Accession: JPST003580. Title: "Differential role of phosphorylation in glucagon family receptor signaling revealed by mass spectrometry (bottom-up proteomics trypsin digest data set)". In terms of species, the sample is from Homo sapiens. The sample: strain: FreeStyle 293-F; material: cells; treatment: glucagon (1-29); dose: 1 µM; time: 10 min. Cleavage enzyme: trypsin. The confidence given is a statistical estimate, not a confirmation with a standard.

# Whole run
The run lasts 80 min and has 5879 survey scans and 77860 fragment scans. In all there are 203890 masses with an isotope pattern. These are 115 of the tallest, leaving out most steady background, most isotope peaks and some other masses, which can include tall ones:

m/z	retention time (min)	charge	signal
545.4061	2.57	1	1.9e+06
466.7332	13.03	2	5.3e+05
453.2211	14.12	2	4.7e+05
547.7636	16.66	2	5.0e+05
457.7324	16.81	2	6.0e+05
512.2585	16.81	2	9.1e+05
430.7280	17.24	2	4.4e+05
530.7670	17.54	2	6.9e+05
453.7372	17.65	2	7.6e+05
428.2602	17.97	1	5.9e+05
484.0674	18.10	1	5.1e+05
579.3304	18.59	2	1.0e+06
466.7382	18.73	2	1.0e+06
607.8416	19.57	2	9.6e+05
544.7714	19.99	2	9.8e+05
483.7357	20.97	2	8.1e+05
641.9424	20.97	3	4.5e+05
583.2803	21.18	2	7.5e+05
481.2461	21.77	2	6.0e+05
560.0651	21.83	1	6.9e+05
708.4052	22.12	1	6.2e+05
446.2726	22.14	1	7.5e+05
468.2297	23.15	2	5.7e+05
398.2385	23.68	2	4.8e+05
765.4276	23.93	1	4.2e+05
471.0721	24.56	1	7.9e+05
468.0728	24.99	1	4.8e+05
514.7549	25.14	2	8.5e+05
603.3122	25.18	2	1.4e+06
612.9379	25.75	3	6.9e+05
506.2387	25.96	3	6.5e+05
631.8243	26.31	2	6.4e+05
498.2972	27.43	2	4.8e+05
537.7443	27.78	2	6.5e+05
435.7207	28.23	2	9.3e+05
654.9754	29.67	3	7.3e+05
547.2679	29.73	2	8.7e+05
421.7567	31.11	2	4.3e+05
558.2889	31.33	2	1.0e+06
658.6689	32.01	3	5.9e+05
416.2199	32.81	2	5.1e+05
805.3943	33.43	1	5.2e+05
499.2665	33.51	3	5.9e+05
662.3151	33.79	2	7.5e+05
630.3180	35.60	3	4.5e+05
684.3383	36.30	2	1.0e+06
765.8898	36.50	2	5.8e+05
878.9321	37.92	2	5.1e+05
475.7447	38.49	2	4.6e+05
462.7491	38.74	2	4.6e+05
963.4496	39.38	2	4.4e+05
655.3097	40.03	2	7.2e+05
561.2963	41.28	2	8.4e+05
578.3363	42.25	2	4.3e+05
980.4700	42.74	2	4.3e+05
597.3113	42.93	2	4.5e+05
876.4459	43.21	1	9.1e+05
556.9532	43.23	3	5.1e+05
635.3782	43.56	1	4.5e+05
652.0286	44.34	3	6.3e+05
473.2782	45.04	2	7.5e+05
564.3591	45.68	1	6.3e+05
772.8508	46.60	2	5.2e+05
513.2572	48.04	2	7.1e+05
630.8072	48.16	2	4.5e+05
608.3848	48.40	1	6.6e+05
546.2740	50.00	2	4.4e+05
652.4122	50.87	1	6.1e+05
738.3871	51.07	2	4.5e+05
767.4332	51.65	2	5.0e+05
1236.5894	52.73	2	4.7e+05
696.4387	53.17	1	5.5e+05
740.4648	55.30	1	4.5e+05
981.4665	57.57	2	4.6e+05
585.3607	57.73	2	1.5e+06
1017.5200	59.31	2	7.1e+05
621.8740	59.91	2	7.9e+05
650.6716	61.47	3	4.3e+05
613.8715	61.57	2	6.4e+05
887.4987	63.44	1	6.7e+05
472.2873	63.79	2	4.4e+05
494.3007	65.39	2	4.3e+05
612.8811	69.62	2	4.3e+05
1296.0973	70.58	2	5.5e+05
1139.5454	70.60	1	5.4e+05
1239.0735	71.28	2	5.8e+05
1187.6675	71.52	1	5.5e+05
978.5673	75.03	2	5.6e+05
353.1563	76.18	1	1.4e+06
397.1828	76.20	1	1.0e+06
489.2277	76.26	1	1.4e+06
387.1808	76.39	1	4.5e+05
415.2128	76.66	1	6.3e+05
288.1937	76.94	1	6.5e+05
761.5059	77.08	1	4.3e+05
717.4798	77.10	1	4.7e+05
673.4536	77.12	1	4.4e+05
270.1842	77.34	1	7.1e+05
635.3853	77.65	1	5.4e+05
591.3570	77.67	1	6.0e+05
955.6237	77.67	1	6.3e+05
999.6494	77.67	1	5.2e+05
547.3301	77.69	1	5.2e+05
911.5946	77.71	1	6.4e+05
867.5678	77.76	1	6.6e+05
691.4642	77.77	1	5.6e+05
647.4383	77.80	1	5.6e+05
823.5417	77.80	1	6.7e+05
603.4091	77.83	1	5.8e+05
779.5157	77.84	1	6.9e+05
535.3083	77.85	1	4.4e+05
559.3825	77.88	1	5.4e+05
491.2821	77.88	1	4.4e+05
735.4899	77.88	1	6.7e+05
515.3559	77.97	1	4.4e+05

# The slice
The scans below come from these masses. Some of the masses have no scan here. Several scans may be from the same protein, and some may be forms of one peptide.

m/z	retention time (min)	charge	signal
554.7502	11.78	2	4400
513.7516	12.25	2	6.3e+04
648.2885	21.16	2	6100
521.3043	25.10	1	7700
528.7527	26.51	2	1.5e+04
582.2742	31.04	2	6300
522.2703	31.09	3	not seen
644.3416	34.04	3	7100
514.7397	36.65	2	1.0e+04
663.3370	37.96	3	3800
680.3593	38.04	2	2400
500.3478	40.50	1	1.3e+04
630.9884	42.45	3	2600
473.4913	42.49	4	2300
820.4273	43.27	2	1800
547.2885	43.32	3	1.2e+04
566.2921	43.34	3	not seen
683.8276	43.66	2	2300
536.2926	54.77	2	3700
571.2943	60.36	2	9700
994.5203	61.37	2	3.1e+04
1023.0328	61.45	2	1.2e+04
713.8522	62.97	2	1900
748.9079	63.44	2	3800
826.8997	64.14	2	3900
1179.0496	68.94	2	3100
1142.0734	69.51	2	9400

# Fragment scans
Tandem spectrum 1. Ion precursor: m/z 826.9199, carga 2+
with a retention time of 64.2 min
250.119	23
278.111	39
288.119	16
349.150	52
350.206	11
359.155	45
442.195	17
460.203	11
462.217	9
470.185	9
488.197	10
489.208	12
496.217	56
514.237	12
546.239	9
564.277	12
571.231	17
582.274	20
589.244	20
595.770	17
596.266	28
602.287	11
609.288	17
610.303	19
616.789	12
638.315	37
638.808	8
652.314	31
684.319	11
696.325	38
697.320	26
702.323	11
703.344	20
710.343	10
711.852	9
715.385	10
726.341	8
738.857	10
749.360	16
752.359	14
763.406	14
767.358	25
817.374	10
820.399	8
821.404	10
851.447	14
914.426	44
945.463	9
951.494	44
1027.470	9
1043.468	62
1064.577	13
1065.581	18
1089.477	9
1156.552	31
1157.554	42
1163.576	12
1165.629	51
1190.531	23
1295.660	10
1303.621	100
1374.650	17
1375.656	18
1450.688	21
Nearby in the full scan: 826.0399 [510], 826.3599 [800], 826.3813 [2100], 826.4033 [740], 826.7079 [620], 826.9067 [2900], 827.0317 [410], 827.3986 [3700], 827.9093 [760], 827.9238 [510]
Interpretation: TGEAETITSHYLFAL [0.90]
Peaks accounted for:
b3: 288.12
y3: 350.21
b4: 359.16
a5: 460.20
b5-18: 470.19
b5: 488.20
int. TSHY: 489.21
b10^2: 514.24
b6-18: 571.23
b6: 589.24
b11^2: 595.77
b12^2: 652.31
b7-18: 684.32
b7: 702.32
b14-18^2: 752.36
y6: 763.41
y8: 951.49
b10: 1027.47
y9: 1064.58
y10: 1165.63
b11: 1190.53
b12: 1303.62
b13: 1450.69

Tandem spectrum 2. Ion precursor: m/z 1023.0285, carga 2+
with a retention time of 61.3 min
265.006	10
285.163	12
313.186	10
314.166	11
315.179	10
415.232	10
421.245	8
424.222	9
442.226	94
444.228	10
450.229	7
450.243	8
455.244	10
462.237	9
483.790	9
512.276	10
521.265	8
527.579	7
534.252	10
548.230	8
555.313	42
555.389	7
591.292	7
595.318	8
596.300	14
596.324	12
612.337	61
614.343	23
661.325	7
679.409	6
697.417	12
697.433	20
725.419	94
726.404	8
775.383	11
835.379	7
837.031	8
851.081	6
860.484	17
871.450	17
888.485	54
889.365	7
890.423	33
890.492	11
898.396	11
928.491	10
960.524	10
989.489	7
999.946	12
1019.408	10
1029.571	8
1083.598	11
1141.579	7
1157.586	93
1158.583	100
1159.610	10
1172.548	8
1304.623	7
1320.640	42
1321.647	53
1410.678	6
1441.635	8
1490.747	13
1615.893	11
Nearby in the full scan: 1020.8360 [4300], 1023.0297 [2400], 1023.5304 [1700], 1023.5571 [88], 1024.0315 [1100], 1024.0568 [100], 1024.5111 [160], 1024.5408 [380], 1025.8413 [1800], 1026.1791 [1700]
Interpretation: (+57.02)-AIAELGIYPAVDPLDSTSR [0.75]
Peaks accounted for:
b3: 313.19
b4-18: 424.22
b4: 442.23
y4: 450.23
y5-17: 548.23
b5: 555.31
b6: 612.34
y6-17: 661.33
b7: 725.42
y7: 775.38
a8: 860.48
b8: 888.49
y8: 890.42
y9: 989.49
y11: 1157.59
y11 13C: 1158.58
y12: 1320.64
y12 13C: 1321.65
y14: 1490.75

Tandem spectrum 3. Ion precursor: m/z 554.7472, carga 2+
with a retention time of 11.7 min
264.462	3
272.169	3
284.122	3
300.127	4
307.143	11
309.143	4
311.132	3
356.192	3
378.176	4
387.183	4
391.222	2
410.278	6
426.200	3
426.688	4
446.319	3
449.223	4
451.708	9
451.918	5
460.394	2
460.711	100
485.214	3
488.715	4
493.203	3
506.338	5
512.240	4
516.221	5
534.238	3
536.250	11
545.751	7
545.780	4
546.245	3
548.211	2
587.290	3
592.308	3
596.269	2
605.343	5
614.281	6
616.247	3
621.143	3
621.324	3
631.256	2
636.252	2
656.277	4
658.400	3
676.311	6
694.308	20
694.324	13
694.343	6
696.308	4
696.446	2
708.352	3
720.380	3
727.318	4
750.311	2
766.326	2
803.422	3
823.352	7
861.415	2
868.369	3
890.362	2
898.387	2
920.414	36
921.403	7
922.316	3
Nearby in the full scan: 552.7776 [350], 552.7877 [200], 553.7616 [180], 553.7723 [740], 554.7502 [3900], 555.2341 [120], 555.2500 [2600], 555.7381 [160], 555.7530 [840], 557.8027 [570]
Interpretation: STPEGTSAAC(+57.02)K [0.99]
Peaks accounted for:
int. PEG: 284.12
y2: 307.14
y3: 378.18
y4: 449.22
y9-18^2: 451.71
y9^2: 460.71
y5: 536.25
precursor-18^2: 545.75
precursor-17^2: 546.25
y7-18: 676.31
y7: 694.32
y8: 823.35
y9: 920.41

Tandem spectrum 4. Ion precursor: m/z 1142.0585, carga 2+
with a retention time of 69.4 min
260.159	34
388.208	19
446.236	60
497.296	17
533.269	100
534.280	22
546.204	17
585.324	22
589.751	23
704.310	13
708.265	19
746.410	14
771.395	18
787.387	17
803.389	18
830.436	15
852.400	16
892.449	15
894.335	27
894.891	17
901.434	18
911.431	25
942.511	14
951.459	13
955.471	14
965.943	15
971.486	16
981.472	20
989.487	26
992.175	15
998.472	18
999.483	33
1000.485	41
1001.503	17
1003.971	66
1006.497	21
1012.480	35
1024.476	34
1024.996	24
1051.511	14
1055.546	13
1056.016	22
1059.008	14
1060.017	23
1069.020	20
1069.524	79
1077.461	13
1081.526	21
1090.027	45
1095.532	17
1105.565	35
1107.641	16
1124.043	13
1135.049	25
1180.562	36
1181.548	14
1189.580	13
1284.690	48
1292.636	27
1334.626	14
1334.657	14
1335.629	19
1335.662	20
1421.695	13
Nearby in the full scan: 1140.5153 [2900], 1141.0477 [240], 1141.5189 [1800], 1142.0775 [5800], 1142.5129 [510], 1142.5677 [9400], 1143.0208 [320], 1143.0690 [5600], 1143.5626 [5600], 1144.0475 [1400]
Interpretation: KIDLDSDGFLTESELSSWIQ [0.85]
Peaks accounted for:
y2: 260.16
y3: 446.24
y4: 533.27
b5: 585.32
b7: 787.39
b18-17^2: 1003.97
b18^2: 1012.48
b19-18^2: 1060.02
b19^2: 1069.02
y11: 1292.64
b12: 1334.66
b12 13C: 1335.66
b13: 1421.70

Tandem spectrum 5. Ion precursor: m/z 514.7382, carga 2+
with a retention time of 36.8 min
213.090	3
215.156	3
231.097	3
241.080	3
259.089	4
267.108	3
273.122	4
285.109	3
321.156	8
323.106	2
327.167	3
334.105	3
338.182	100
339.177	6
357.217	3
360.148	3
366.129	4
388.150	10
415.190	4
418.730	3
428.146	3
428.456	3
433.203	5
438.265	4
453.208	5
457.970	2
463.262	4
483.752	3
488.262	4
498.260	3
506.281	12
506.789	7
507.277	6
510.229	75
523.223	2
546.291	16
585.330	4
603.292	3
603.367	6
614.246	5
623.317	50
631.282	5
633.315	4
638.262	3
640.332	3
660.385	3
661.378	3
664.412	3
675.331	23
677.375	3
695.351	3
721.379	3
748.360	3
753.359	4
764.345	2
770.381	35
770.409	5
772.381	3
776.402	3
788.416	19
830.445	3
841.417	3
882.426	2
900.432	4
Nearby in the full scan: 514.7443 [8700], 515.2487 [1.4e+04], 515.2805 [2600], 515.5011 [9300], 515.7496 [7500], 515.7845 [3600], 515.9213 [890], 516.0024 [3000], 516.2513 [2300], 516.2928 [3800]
Interpretation: EEFLGDYR [0.99]
Peaks accounted for:
a2: 231.10
b2-18: 241.08
b2: 259.09
y2-17: 321.16
y2: 338.18
b3-18: 388.15
y3: 453.21
y4: 510.23
y5: 623.32
y6-17: 753.36
y6: 770.38

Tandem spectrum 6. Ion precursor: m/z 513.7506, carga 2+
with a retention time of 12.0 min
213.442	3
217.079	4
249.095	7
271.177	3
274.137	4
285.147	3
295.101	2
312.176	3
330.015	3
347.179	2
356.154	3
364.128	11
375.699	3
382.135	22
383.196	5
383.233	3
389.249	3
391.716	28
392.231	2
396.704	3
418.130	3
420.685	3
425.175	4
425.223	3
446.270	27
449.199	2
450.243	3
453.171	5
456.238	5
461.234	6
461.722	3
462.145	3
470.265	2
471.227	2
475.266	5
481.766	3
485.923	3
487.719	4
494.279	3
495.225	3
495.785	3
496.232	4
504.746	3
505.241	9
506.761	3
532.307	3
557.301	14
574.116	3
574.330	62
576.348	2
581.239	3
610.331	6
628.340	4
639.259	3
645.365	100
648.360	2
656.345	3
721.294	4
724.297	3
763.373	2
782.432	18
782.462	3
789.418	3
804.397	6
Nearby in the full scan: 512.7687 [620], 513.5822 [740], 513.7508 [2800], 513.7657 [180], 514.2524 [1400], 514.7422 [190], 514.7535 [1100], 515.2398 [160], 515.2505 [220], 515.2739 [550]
Interpretation: MAYSQGGGKK [0.65]
Peaks accounted for:
y4: 389.25
y5: 446.27
b4: 453.17
precursor-18^2: 504.75
precursor-17^2: 505.24
y6-17: 557.30
y6: 574.33
b5: 581.24

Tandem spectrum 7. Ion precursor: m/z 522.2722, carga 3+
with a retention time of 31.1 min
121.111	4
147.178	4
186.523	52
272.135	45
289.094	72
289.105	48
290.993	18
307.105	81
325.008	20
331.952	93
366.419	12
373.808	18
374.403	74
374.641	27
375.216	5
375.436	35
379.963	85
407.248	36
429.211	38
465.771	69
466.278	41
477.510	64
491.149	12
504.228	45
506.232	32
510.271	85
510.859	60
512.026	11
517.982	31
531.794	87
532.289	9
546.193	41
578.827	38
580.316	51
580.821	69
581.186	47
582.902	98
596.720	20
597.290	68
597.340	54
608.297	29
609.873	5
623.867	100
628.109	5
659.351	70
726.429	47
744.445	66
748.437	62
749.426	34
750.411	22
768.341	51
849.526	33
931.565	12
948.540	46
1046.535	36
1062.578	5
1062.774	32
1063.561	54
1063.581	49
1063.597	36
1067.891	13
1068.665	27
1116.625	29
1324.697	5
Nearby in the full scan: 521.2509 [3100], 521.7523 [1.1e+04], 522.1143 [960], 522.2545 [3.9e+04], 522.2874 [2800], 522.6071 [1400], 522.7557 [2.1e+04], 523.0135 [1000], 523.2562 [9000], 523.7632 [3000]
Interpretation: RHLQVNVTNPVQC(+57.02) [0.55]
Peaks accounted for:
y2-18: 289.09
y2: 307.11
b3: 407.25
b8-18^2: 465.77
b9^2: 531.79
b10^2: 580.32
b10^2 13C: 580.82
b8: 948.54
b9: 1062.58

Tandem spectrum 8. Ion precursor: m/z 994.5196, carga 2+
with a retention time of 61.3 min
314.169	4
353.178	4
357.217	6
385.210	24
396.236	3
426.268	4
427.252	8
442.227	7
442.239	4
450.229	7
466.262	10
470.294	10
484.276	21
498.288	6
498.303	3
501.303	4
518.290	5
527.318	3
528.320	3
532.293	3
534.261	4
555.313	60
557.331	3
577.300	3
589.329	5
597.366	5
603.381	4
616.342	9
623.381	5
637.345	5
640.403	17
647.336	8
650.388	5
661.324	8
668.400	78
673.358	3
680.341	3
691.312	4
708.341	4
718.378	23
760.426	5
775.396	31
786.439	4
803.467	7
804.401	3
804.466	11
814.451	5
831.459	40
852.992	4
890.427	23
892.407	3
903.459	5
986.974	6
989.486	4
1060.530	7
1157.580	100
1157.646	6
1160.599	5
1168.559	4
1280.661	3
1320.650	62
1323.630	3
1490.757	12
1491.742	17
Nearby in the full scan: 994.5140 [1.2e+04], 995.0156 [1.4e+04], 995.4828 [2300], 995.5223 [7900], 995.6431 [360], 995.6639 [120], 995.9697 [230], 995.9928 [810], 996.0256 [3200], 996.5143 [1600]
Interpretation: AIAELGIYPAVDPLDSTSR [0.99]
Peaks accounted for:
int. IAE: 314.17
b4: 385.21
int. IAEL: 427.25
y4: 450.23
a5: 470.29
b5: 498.29
a6: 527.32
b6: 555.31
a7: 640.40
b7-18: 650.39
y6-17: 661.32
b7: 668.40
y7: 775.40
a8: 803.47
b8: 831.46
y8: 890.43
y9: 989.49
y10: 1060.53
y11: 1157.58
y12: 1320.65
y14: 1490.76

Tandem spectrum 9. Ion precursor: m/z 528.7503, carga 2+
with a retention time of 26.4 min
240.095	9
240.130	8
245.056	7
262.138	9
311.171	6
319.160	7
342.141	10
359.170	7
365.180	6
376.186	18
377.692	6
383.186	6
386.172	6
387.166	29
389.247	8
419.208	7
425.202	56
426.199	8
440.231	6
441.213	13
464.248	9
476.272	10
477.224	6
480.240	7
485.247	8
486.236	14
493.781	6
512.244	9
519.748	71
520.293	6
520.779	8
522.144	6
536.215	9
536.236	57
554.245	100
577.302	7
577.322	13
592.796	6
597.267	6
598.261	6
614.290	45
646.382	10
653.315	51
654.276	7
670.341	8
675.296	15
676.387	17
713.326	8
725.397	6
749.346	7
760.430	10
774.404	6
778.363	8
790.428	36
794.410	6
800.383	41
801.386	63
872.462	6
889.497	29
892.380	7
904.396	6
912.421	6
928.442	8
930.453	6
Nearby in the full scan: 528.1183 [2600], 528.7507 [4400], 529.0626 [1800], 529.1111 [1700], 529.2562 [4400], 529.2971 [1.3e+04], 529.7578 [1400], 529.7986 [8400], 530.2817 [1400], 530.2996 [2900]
Interpretation: QQFVEYDK [0.99]
Peaks accounted for:
b2-17: 240.10
y2: 262.14
int. FVE: 376.19
b3-17: 387.17
y3: 425.20
b4-18: 485.25
b4-17: 486.24
precursor-18^2: 519.75
y4-18: 536.24
y4: 554.25
b5-18: 614.29
y5: 653.32
y6: 800.38
b7-18: 892.38
y7: 928.44

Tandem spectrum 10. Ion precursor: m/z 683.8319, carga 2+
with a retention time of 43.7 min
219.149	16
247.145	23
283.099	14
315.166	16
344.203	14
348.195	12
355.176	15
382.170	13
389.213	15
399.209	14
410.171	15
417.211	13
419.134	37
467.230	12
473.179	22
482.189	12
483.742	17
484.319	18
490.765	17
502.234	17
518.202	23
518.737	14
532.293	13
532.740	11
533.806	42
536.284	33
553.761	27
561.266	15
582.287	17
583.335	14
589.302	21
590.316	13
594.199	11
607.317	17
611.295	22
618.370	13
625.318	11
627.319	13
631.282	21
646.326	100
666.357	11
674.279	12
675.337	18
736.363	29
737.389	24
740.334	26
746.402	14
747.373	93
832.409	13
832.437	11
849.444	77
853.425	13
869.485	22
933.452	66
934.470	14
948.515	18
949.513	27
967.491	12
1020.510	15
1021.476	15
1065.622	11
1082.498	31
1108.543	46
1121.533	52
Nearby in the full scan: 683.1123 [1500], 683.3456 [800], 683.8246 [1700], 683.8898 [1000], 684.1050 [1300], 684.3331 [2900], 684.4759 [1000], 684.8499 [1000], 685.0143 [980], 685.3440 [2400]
Interpretation: (+57.02)-SNC(+57.02)VLEAFGNAK [0.40]
Peaks accounted for:
y3-17: 315.17
y4: 389.21
b3: 419.13
int. C(+57.02)VLE: 502.23
b4: 518.20
y5: 536.28
y6: 607.32
b5: 631.28
y7: 736.36
y8-17: 832.41
y8: 849.44
y9: 948.52
y10: 1108.54

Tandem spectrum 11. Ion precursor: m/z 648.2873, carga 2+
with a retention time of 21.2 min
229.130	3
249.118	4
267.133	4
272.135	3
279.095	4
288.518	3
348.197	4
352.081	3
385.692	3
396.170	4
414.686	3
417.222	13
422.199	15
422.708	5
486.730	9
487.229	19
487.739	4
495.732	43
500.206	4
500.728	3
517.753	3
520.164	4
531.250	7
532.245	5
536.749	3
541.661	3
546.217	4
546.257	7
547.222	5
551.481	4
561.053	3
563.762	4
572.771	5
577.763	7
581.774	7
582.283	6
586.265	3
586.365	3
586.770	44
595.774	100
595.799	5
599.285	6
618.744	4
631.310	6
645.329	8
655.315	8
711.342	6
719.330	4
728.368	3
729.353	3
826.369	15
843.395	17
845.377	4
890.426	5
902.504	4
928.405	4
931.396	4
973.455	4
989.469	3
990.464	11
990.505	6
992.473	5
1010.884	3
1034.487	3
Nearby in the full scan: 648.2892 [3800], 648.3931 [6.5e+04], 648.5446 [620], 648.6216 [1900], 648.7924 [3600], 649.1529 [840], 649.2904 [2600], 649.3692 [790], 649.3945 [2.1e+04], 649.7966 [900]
Interpretation: unknown

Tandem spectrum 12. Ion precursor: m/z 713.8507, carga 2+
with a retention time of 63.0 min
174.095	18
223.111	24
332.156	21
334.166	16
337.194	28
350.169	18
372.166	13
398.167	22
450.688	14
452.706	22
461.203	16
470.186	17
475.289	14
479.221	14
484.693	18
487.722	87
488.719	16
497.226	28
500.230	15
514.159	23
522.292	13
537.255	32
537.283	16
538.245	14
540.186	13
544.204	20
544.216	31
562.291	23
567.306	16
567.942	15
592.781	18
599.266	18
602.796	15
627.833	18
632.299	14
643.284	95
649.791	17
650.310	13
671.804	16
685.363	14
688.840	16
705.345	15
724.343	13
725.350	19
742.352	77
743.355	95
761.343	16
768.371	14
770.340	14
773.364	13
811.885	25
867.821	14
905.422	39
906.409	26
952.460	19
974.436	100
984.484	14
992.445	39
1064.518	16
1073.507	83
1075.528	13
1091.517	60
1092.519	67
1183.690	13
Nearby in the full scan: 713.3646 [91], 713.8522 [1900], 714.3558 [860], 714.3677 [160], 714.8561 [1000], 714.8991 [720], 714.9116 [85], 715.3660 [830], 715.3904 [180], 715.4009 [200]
Interpretation: HYAGDVVYSVIGF [0.99]
Peaks accounted for:
y2: 223.11
int. VYS: 350.17
b3: 372.17
b9-18^2: 487.72
y5: 522.29
b10-18^2: 537.26
b5: 544.22
b6: 643.28
y6: 685.36
precursor-17^2: 705.35
b7-18: 724.34
b7: 742.35
b8: 905.42
b9-18: 974.44
b9: 992.45
b10-18: 1073.51
b10: 1091.52
b10 13C: 1092.52

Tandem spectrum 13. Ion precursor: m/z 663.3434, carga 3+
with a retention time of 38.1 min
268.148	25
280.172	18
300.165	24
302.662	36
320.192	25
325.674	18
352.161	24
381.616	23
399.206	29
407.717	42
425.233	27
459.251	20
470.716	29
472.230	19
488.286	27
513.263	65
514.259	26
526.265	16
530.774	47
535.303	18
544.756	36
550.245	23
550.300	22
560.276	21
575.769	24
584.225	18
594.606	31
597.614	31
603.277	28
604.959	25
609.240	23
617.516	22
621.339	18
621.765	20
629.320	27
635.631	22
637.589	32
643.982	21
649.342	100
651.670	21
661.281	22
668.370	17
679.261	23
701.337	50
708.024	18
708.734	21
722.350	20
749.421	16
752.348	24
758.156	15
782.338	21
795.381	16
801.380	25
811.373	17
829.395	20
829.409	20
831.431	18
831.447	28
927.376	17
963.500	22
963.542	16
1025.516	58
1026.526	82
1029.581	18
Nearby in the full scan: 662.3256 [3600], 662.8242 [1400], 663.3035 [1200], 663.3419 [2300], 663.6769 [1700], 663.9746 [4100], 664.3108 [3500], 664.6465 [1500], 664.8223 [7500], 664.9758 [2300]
Interpretation: (+57.02)-HLQVNVTNPVQC(+57.02)SLHGK [0.20]; alternatively H(+57.02)LQVNVTNPVQC(+57.02)SLHGK [0.15]
Peaks accounted for (best match):
a2: 280.17
b7^2: 425.23
y9^2: 513.26
b9^2: 530.77
b4: 535.30
b5: 649.34
y6: 701.34
y7: 829.40
b7-18: 831.45
b8: 963.50
y9: 1025.52

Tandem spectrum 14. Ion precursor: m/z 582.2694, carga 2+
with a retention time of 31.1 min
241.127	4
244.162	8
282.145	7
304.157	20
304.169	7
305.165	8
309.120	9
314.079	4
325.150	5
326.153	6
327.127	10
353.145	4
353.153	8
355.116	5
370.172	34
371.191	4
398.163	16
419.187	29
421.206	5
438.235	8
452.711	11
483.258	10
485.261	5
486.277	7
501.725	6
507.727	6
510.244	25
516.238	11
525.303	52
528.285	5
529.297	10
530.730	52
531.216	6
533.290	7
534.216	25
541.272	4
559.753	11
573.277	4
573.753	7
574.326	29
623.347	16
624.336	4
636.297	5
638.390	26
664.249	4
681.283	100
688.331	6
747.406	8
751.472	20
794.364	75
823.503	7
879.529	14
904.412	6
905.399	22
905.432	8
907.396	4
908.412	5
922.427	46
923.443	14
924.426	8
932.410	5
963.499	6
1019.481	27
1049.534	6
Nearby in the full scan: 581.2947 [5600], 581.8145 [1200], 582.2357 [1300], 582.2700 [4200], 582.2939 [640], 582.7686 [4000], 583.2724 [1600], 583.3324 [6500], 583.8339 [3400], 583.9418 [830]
Interpretation: (+57.02)-SPQIFDDER [0.80]
Peaks accounted for:
b3-17: 353.15
b3: 370.17
y3: 419.19
y7-18^2: 452.71
b4: 483.26
y8-17^2: 501.73
y8^2: 510.24
y4: 534.22
precursor-17^2: 573.75
y5: 681.28
y6: 794.36
y7-18: 904.41
y7-17: 905.40
y7: 922.43
y8: 1019.48

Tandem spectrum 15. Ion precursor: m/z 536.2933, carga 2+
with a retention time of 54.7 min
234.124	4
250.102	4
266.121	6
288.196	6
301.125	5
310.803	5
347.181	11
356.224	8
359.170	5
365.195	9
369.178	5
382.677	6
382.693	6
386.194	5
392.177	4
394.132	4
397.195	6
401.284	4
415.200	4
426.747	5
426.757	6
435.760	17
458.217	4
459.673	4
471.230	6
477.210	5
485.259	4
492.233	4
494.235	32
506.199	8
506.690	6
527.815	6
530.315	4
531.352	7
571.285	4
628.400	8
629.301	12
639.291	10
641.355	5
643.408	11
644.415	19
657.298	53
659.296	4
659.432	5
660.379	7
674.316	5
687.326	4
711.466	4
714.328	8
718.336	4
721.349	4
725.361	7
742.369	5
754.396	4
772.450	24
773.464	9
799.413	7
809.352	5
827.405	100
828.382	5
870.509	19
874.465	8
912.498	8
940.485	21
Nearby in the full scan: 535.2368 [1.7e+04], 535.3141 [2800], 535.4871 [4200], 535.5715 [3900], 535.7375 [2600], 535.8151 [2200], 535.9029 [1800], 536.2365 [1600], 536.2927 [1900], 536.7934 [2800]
Interpretation: HQVEYLGLL [0.98]
Peaks accounted for:
b2: 266.12
b3-18: 347.18
b3: 365.20
b4-17: 477.21
b4: 494.24
a5: 629.30
b5-18: 639.29
b5: 657.30
a7: 799.41
b7: 827.41
a8: 912.50
b8: 940.49

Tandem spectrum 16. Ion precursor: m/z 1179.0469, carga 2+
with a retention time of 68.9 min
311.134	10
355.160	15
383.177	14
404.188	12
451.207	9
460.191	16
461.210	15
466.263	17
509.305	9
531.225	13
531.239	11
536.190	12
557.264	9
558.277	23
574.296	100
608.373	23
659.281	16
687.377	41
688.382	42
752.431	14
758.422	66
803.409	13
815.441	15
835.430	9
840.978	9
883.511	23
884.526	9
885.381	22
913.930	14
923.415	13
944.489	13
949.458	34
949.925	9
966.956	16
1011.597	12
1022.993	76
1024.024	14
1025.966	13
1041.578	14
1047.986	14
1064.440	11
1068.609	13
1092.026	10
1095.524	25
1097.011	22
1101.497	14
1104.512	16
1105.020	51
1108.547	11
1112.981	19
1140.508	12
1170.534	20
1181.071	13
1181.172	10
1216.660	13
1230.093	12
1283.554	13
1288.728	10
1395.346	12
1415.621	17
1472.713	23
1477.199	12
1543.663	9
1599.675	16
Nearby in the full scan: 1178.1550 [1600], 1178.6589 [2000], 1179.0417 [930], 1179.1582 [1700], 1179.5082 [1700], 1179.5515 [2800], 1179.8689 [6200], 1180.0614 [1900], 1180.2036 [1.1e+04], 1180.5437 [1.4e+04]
Interpretation: GFQQILAGEYDHLPEQAFYM [0.99]
Peaks accounted for:
int. PEQ: 355.16
y3: 460.19
b4: 461.21
y4: 531.23
b5-17: 557.26
b5: 574.30
y5: 659.28
b6: 687.38
b7: 758.42
b8: 815.44
y7: 885.38
b16^2: 913.93
b9: 944.49
b17^2: 949.46
b18^2: 1022.99
b19-18^2: 1095.52
b19^2: 1104.51
precursor-17^2: 1170.53
b13: 1472.71
y13: 1599.68

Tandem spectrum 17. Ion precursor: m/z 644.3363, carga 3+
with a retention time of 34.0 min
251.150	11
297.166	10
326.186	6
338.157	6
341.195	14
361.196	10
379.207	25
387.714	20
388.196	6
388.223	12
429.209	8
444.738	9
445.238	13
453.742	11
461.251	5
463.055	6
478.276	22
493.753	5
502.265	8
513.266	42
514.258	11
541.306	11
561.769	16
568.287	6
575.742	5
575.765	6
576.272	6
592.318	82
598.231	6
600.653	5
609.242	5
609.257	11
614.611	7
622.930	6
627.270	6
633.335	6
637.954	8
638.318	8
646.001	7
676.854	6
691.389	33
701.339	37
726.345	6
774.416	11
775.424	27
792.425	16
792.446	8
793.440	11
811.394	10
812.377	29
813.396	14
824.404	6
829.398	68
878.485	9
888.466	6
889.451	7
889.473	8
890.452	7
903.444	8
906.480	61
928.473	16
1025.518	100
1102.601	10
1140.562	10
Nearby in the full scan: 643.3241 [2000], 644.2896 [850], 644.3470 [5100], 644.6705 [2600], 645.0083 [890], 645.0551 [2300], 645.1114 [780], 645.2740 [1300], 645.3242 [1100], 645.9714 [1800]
Interpretation: HLQVNVTNPVQC(+57.02)SLHGK [0.99]
Peaks accounted for:
b2: 251.15
y3: 341.20
b3-18: 361.20
b3: 379.21
b7-18^2: 387.71
int. NVTN: 429.21
b8-18^2: 444.74
b8^2: 453.74
b4-17: 461.25
b4: 478.28
b9-17^2: 493.75
b9^2: 502.27
y9^2: 513.27
y5: 541.31
y10-17^2: 561.77
b5: 592.32
b6: 691.39
y6: 701.34
b7-18: 774.42
y7-18: 811.39
y7-17: 812.38
y7: 829.40
a8: 878.49
b8-18: 888.47
b8-17: 889.45
b8-17 13C: 890.45
b8: 906.48
y8: 928.47
y9: 1025.52
b10: 1102.60

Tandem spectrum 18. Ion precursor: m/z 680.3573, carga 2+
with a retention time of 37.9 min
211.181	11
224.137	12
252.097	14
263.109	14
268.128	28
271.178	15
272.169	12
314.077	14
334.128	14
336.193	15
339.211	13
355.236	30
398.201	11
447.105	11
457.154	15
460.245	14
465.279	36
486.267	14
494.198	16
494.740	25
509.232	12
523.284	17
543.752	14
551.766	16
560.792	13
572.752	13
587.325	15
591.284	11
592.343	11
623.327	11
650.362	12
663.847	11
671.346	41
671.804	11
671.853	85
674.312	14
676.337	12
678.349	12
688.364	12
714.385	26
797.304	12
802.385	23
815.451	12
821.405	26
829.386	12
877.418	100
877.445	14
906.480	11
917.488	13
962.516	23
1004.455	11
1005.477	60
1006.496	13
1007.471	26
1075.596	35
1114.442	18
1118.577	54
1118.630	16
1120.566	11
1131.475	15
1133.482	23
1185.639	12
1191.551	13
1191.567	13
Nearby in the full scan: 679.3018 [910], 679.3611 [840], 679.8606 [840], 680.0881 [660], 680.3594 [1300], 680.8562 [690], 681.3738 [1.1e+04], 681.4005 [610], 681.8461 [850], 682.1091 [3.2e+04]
Interpretation: QLLQGGSEQMLR [0.70]
Peaks accounted for:
b2-18: 224.14
y2-17: 271.18
b3: 355.24
b4-18: 465.28
b5-17: 523.28
precursor-18^2: 671.35
precursor-17^2: 671.85
y5: 676.34
y7-18: 802.39
y8: 877.42
y9: 1005.48
y10: 1118.58

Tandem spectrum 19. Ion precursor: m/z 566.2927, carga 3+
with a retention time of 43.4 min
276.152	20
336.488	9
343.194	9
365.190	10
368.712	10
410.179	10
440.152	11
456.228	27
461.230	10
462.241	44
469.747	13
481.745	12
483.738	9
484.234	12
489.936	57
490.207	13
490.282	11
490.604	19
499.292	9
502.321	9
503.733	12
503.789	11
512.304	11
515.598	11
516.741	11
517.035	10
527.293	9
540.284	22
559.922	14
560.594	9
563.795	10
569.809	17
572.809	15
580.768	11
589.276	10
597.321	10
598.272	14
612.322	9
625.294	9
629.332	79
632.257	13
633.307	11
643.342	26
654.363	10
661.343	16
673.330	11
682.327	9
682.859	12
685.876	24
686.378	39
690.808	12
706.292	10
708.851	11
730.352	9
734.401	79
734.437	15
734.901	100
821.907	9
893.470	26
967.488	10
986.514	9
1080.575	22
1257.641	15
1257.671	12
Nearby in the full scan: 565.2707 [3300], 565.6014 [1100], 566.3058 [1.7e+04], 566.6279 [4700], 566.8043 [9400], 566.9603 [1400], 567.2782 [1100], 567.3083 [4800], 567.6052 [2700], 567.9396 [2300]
Interpretation: (+57.02)-GDPIGGHINNYLLEK [0.65]; alternatively GD(+57.02)PIGGHINNYLLEK [0.05]
Peaks accounted for (best match):
y2: 276.15
int. HIN: 365.19
int. PIGGH: 462.24
y13^3: 489.94
y4: 502.32
y8^2: 503.79
b10^2: 516.74
y9-17^2: 563.80
b11-18^2: 589.28
b11^2: 598.27
y11^2: 629.33
y12^2: 685.88
y12^2 13C: 686.38
y13^2: 734.40
y13^2 13C: 734.90
y7: 893.47
y11: 1257.67

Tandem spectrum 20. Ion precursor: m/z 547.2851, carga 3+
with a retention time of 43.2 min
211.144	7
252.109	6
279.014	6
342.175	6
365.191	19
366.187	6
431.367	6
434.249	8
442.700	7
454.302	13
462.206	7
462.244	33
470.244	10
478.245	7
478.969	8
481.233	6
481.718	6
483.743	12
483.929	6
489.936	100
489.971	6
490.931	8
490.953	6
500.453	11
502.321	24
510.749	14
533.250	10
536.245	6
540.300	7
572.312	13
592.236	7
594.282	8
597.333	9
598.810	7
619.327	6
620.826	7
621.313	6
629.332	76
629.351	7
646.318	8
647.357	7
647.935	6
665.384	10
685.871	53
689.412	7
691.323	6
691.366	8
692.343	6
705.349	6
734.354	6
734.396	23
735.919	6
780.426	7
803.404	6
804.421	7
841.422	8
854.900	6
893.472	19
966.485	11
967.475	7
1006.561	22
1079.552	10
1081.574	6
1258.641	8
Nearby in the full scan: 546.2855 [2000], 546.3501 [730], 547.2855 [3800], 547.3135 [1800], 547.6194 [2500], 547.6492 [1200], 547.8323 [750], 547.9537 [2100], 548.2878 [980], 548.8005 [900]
Interpretation: GDPIGGHINNYLLEK [0.99]
Peaks accounted for:
int. GGH: 252.11
int. INN: 342.18
b8-18^2: 365.19
int. PIGGH: 462.24
y13^3: 489.94
y4: 502.32
y9^2: 572.31
y11-17^2: 620.83
y11^2: 629.33
y5: 665.38
y12^2: 685.87
y13^2: 734.40
y7: 893.47
y8: 1006.56

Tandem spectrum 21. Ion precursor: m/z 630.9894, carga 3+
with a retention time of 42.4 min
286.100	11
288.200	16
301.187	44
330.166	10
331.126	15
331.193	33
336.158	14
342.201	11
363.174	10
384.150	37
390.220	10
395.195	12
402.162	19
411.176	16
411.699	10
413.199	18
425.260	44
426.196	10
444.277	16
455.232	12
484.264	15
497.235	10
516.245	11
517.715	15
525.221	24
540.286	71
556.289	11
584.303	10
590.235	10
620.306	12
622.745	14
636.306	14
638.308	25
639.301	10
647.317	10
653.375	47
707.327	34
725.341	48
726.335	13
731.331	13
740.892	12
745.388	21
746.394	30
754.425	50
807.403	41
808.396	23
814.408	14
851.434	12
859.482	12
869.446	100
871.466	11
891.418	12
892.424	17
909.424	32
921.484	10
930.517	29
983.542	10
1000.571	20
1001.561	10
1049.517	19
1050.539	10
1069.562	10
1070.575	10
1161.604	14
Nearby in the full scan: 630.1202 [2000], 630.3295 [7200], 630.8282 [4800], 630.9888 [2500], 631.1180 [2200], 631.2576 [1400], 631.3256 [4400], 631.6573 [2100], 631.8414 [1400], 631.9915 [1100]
Interpretation: C(+57.02)LHGGLSPSIDTLDHIR [0.99]
Peaks accounted for:
y2: 288.20
int. IDT: 330.17
b7^2: 363.17
b3: 411.18
b8^2: 411.70
y3: 425.26
b5: 525.22
y4: 540.29
b6-18: 620.31
b6: 638.31
y5: 653.38
b7-18: 707.33
b7: 725.34
y14^2: 740.89
y6: 754.43
y7-18: 851.43
y7: 869.45
b9-18: 891.42
b9: 909.42
y9: 1069.56

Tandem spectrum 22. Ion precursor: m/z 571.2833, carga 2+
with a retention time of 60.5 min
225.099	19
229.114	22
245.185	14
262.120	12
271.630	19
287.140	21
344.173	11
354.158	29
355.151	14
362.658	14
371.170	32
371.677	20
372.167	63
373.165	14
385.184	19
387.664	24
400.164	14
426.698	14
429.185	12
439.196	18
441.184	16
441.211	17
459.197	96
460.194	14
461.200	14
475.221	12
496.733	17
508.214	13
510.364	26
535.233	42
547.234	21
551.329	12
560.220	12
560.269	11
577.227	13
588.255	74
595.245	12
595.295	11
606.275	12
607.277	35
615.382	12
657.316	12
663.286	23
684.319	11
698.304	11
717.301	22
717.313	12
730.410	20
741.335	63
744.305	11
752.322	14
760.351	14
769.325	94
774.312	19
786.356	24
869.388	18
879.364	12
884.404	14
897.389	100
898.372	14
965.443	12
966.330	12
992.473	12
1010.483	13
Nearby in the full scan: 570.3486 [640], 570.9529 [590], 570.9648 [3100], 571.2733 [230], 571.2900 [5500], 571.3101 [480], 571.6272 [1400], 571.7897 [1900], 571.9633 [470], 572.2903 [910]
Interpretation: SFHSFYQLL [0.99]
Peaks accounted for:
y2: 245.19
a3: 344.17
b3-18: 354.16
b3: 372.17
int. FYQ: 439.20
b4-18: 441.18
b4: 459.20
b8-18^2: 496.73
int. HSFY: 535.23
b5-18: 588.26
b5: 606.28
a6: 741.34
b6: 769.33
b7-18: 879.36
b7: 897.39
b8-18: 992.47
b8: 1010.48

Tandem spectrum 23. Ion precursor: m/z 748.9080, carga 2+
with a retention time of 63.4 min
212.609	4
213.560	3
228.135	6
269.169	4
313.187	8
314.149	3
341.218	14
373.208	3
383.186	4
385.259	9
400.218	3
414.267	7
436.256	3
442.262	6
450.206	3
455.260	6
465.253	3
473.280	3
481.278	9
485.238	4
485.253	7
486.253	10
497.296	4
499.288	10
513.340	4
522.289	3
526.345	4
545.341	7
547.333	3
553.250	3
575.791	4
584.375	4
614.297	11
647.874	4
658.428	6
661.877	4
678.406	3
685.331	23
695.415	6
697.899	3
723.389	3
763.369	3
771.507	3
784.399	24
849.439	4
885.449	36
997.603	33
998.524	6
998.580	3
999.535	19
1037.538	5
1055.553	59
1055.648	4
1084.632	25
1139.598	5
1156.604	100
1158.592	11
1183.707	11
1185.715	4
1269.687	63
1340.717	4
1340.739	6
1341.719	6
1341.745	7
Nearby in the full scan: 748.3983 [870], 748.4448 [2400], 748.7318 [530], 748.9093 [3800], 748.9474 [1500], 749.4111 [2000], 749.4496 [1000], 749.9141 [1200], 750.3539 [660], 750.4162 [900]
Interpretation: (+57.02)-VALTGLTVAEYFR [0.85]
Peaks accounted for:
b2: 228.14
b3: 341.22
int. TGLT: 373.21
b4: 442.26
b5-18: 481.28
y3: 485.25
b5: 499.29
y4: 614.30
y5: 685.33
b7-18: 695.42
y6: 784.40
y7: 885.45
y8: 998.52
y9-18: 1037.54
y9: 1055.55
y10: 1156.60
y11: 1269.69
y12: 1340.72
y12 13C: 1341.72

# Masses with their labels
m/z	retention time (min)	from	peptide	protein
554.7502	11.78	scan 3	STPEGTSAAC(+57.02)K	IGF2BP3
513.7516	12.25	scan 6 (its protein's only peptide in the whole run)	MAYSQGGGKK (uncertain)	HDAC2, if the peptide is right (rests on one peptide)
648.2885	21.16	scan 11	unknown	-
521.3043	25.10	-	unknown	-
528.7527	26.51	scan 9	QQFVEYDK	RCN2
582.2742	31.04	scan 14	(+57.02)-SPQIFDDER (uncertain)	MYO1D, if the peptide is right
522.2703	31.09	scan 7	RHLQVNVTNPVQC(+57.02) (uncertain)	MYO1D, if the peptide is right
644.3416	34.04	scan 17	HLQVNVTNPVQC(+57.02)SLHGK	MYO1D
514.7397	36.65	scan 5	EEFLGDYR	RCN2
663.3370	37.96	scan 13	(+57.02)-HLQVNVTNPVQC(+57.02)SLHGK (only a guess)	MYO1D, if the peptide is right
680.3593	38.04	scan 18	QLLQGGSEQMLR (uncertain)	MYO1D, if the peptide is right
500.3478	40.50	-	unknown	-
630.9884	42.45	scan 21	C(+57.02)LHGGLSPSIDTLDHIR	PPP2CA (or a close relative)
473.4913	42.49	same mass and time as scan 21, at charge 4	C(+57.02)LHGGLSPSIDTLDHIR	PPP2CA (or a close relative)
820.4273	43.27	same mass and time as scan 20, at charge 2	GDPIGGHINNYLLEK	MYO1D
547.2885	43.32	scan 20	GDPIGGHINNYLLEK	MYO1D
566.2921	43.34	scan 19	(+57.02)-GDPIGGHINNYLLEK (uncertain)	MYO1D, if the peptide is right
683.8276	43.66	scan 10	(+57.02)-SNC(+57.02)VLEAFGNAK (only a guess)	MYO1D, if the peptide is right
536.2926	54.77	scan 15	HQVEYLGLL	MYO1D
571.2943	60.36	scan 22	SFHSFYQLL	MYO1D
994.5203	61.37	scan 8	AIAELGIYPAVDPLDSTSR	ATP5F1B
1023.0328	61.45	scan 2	(+57.02)-AIAELGIYPAVDPLDSTSR (uncertain)	ATP5F1B, if the peptide is right
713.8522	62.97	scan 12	HYAGDVVYSVIGF	MYO1D
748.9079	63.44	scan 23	(+57.02)-VALTGLTVAEYFR	ATP5F1B
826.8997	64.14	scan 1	TGEAETITSHYLFAL	KDELR1
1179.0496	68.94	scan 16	GFQQILAGEYDHLPEQAFYM	ATP5F1B
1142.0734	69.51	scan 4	KIDLDSDGFLTESELSSWIQ	RCN2

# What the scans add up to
- Scans 4, 5 and 9: 3 peptides of Reticulocalbin-2 (RCN2, Q14257). These scans cover residues 72-91, 104-111 and 209-216 of its 317 residues.
- Scans 8, 16 and 23: 3 peptides of ATP synthase F(1) complex subunit beta, mitochondrial (ATP5F1B, P06576). These scans cover residues 282-294, 388-406 and 490-509 of its 529 residues. Scan 2 may belong here too.
- Scans 12, 15, 17, 20 and 22: 5 peptides of Unconventional myosin-Id (MYO1D, O94832). These scans cover residues 174-188, 200-208, 507-519, 608-616 and 959-975 of its 1006 residues. Scans 7, 10, 13, 14, 18 and 19 may belong here too.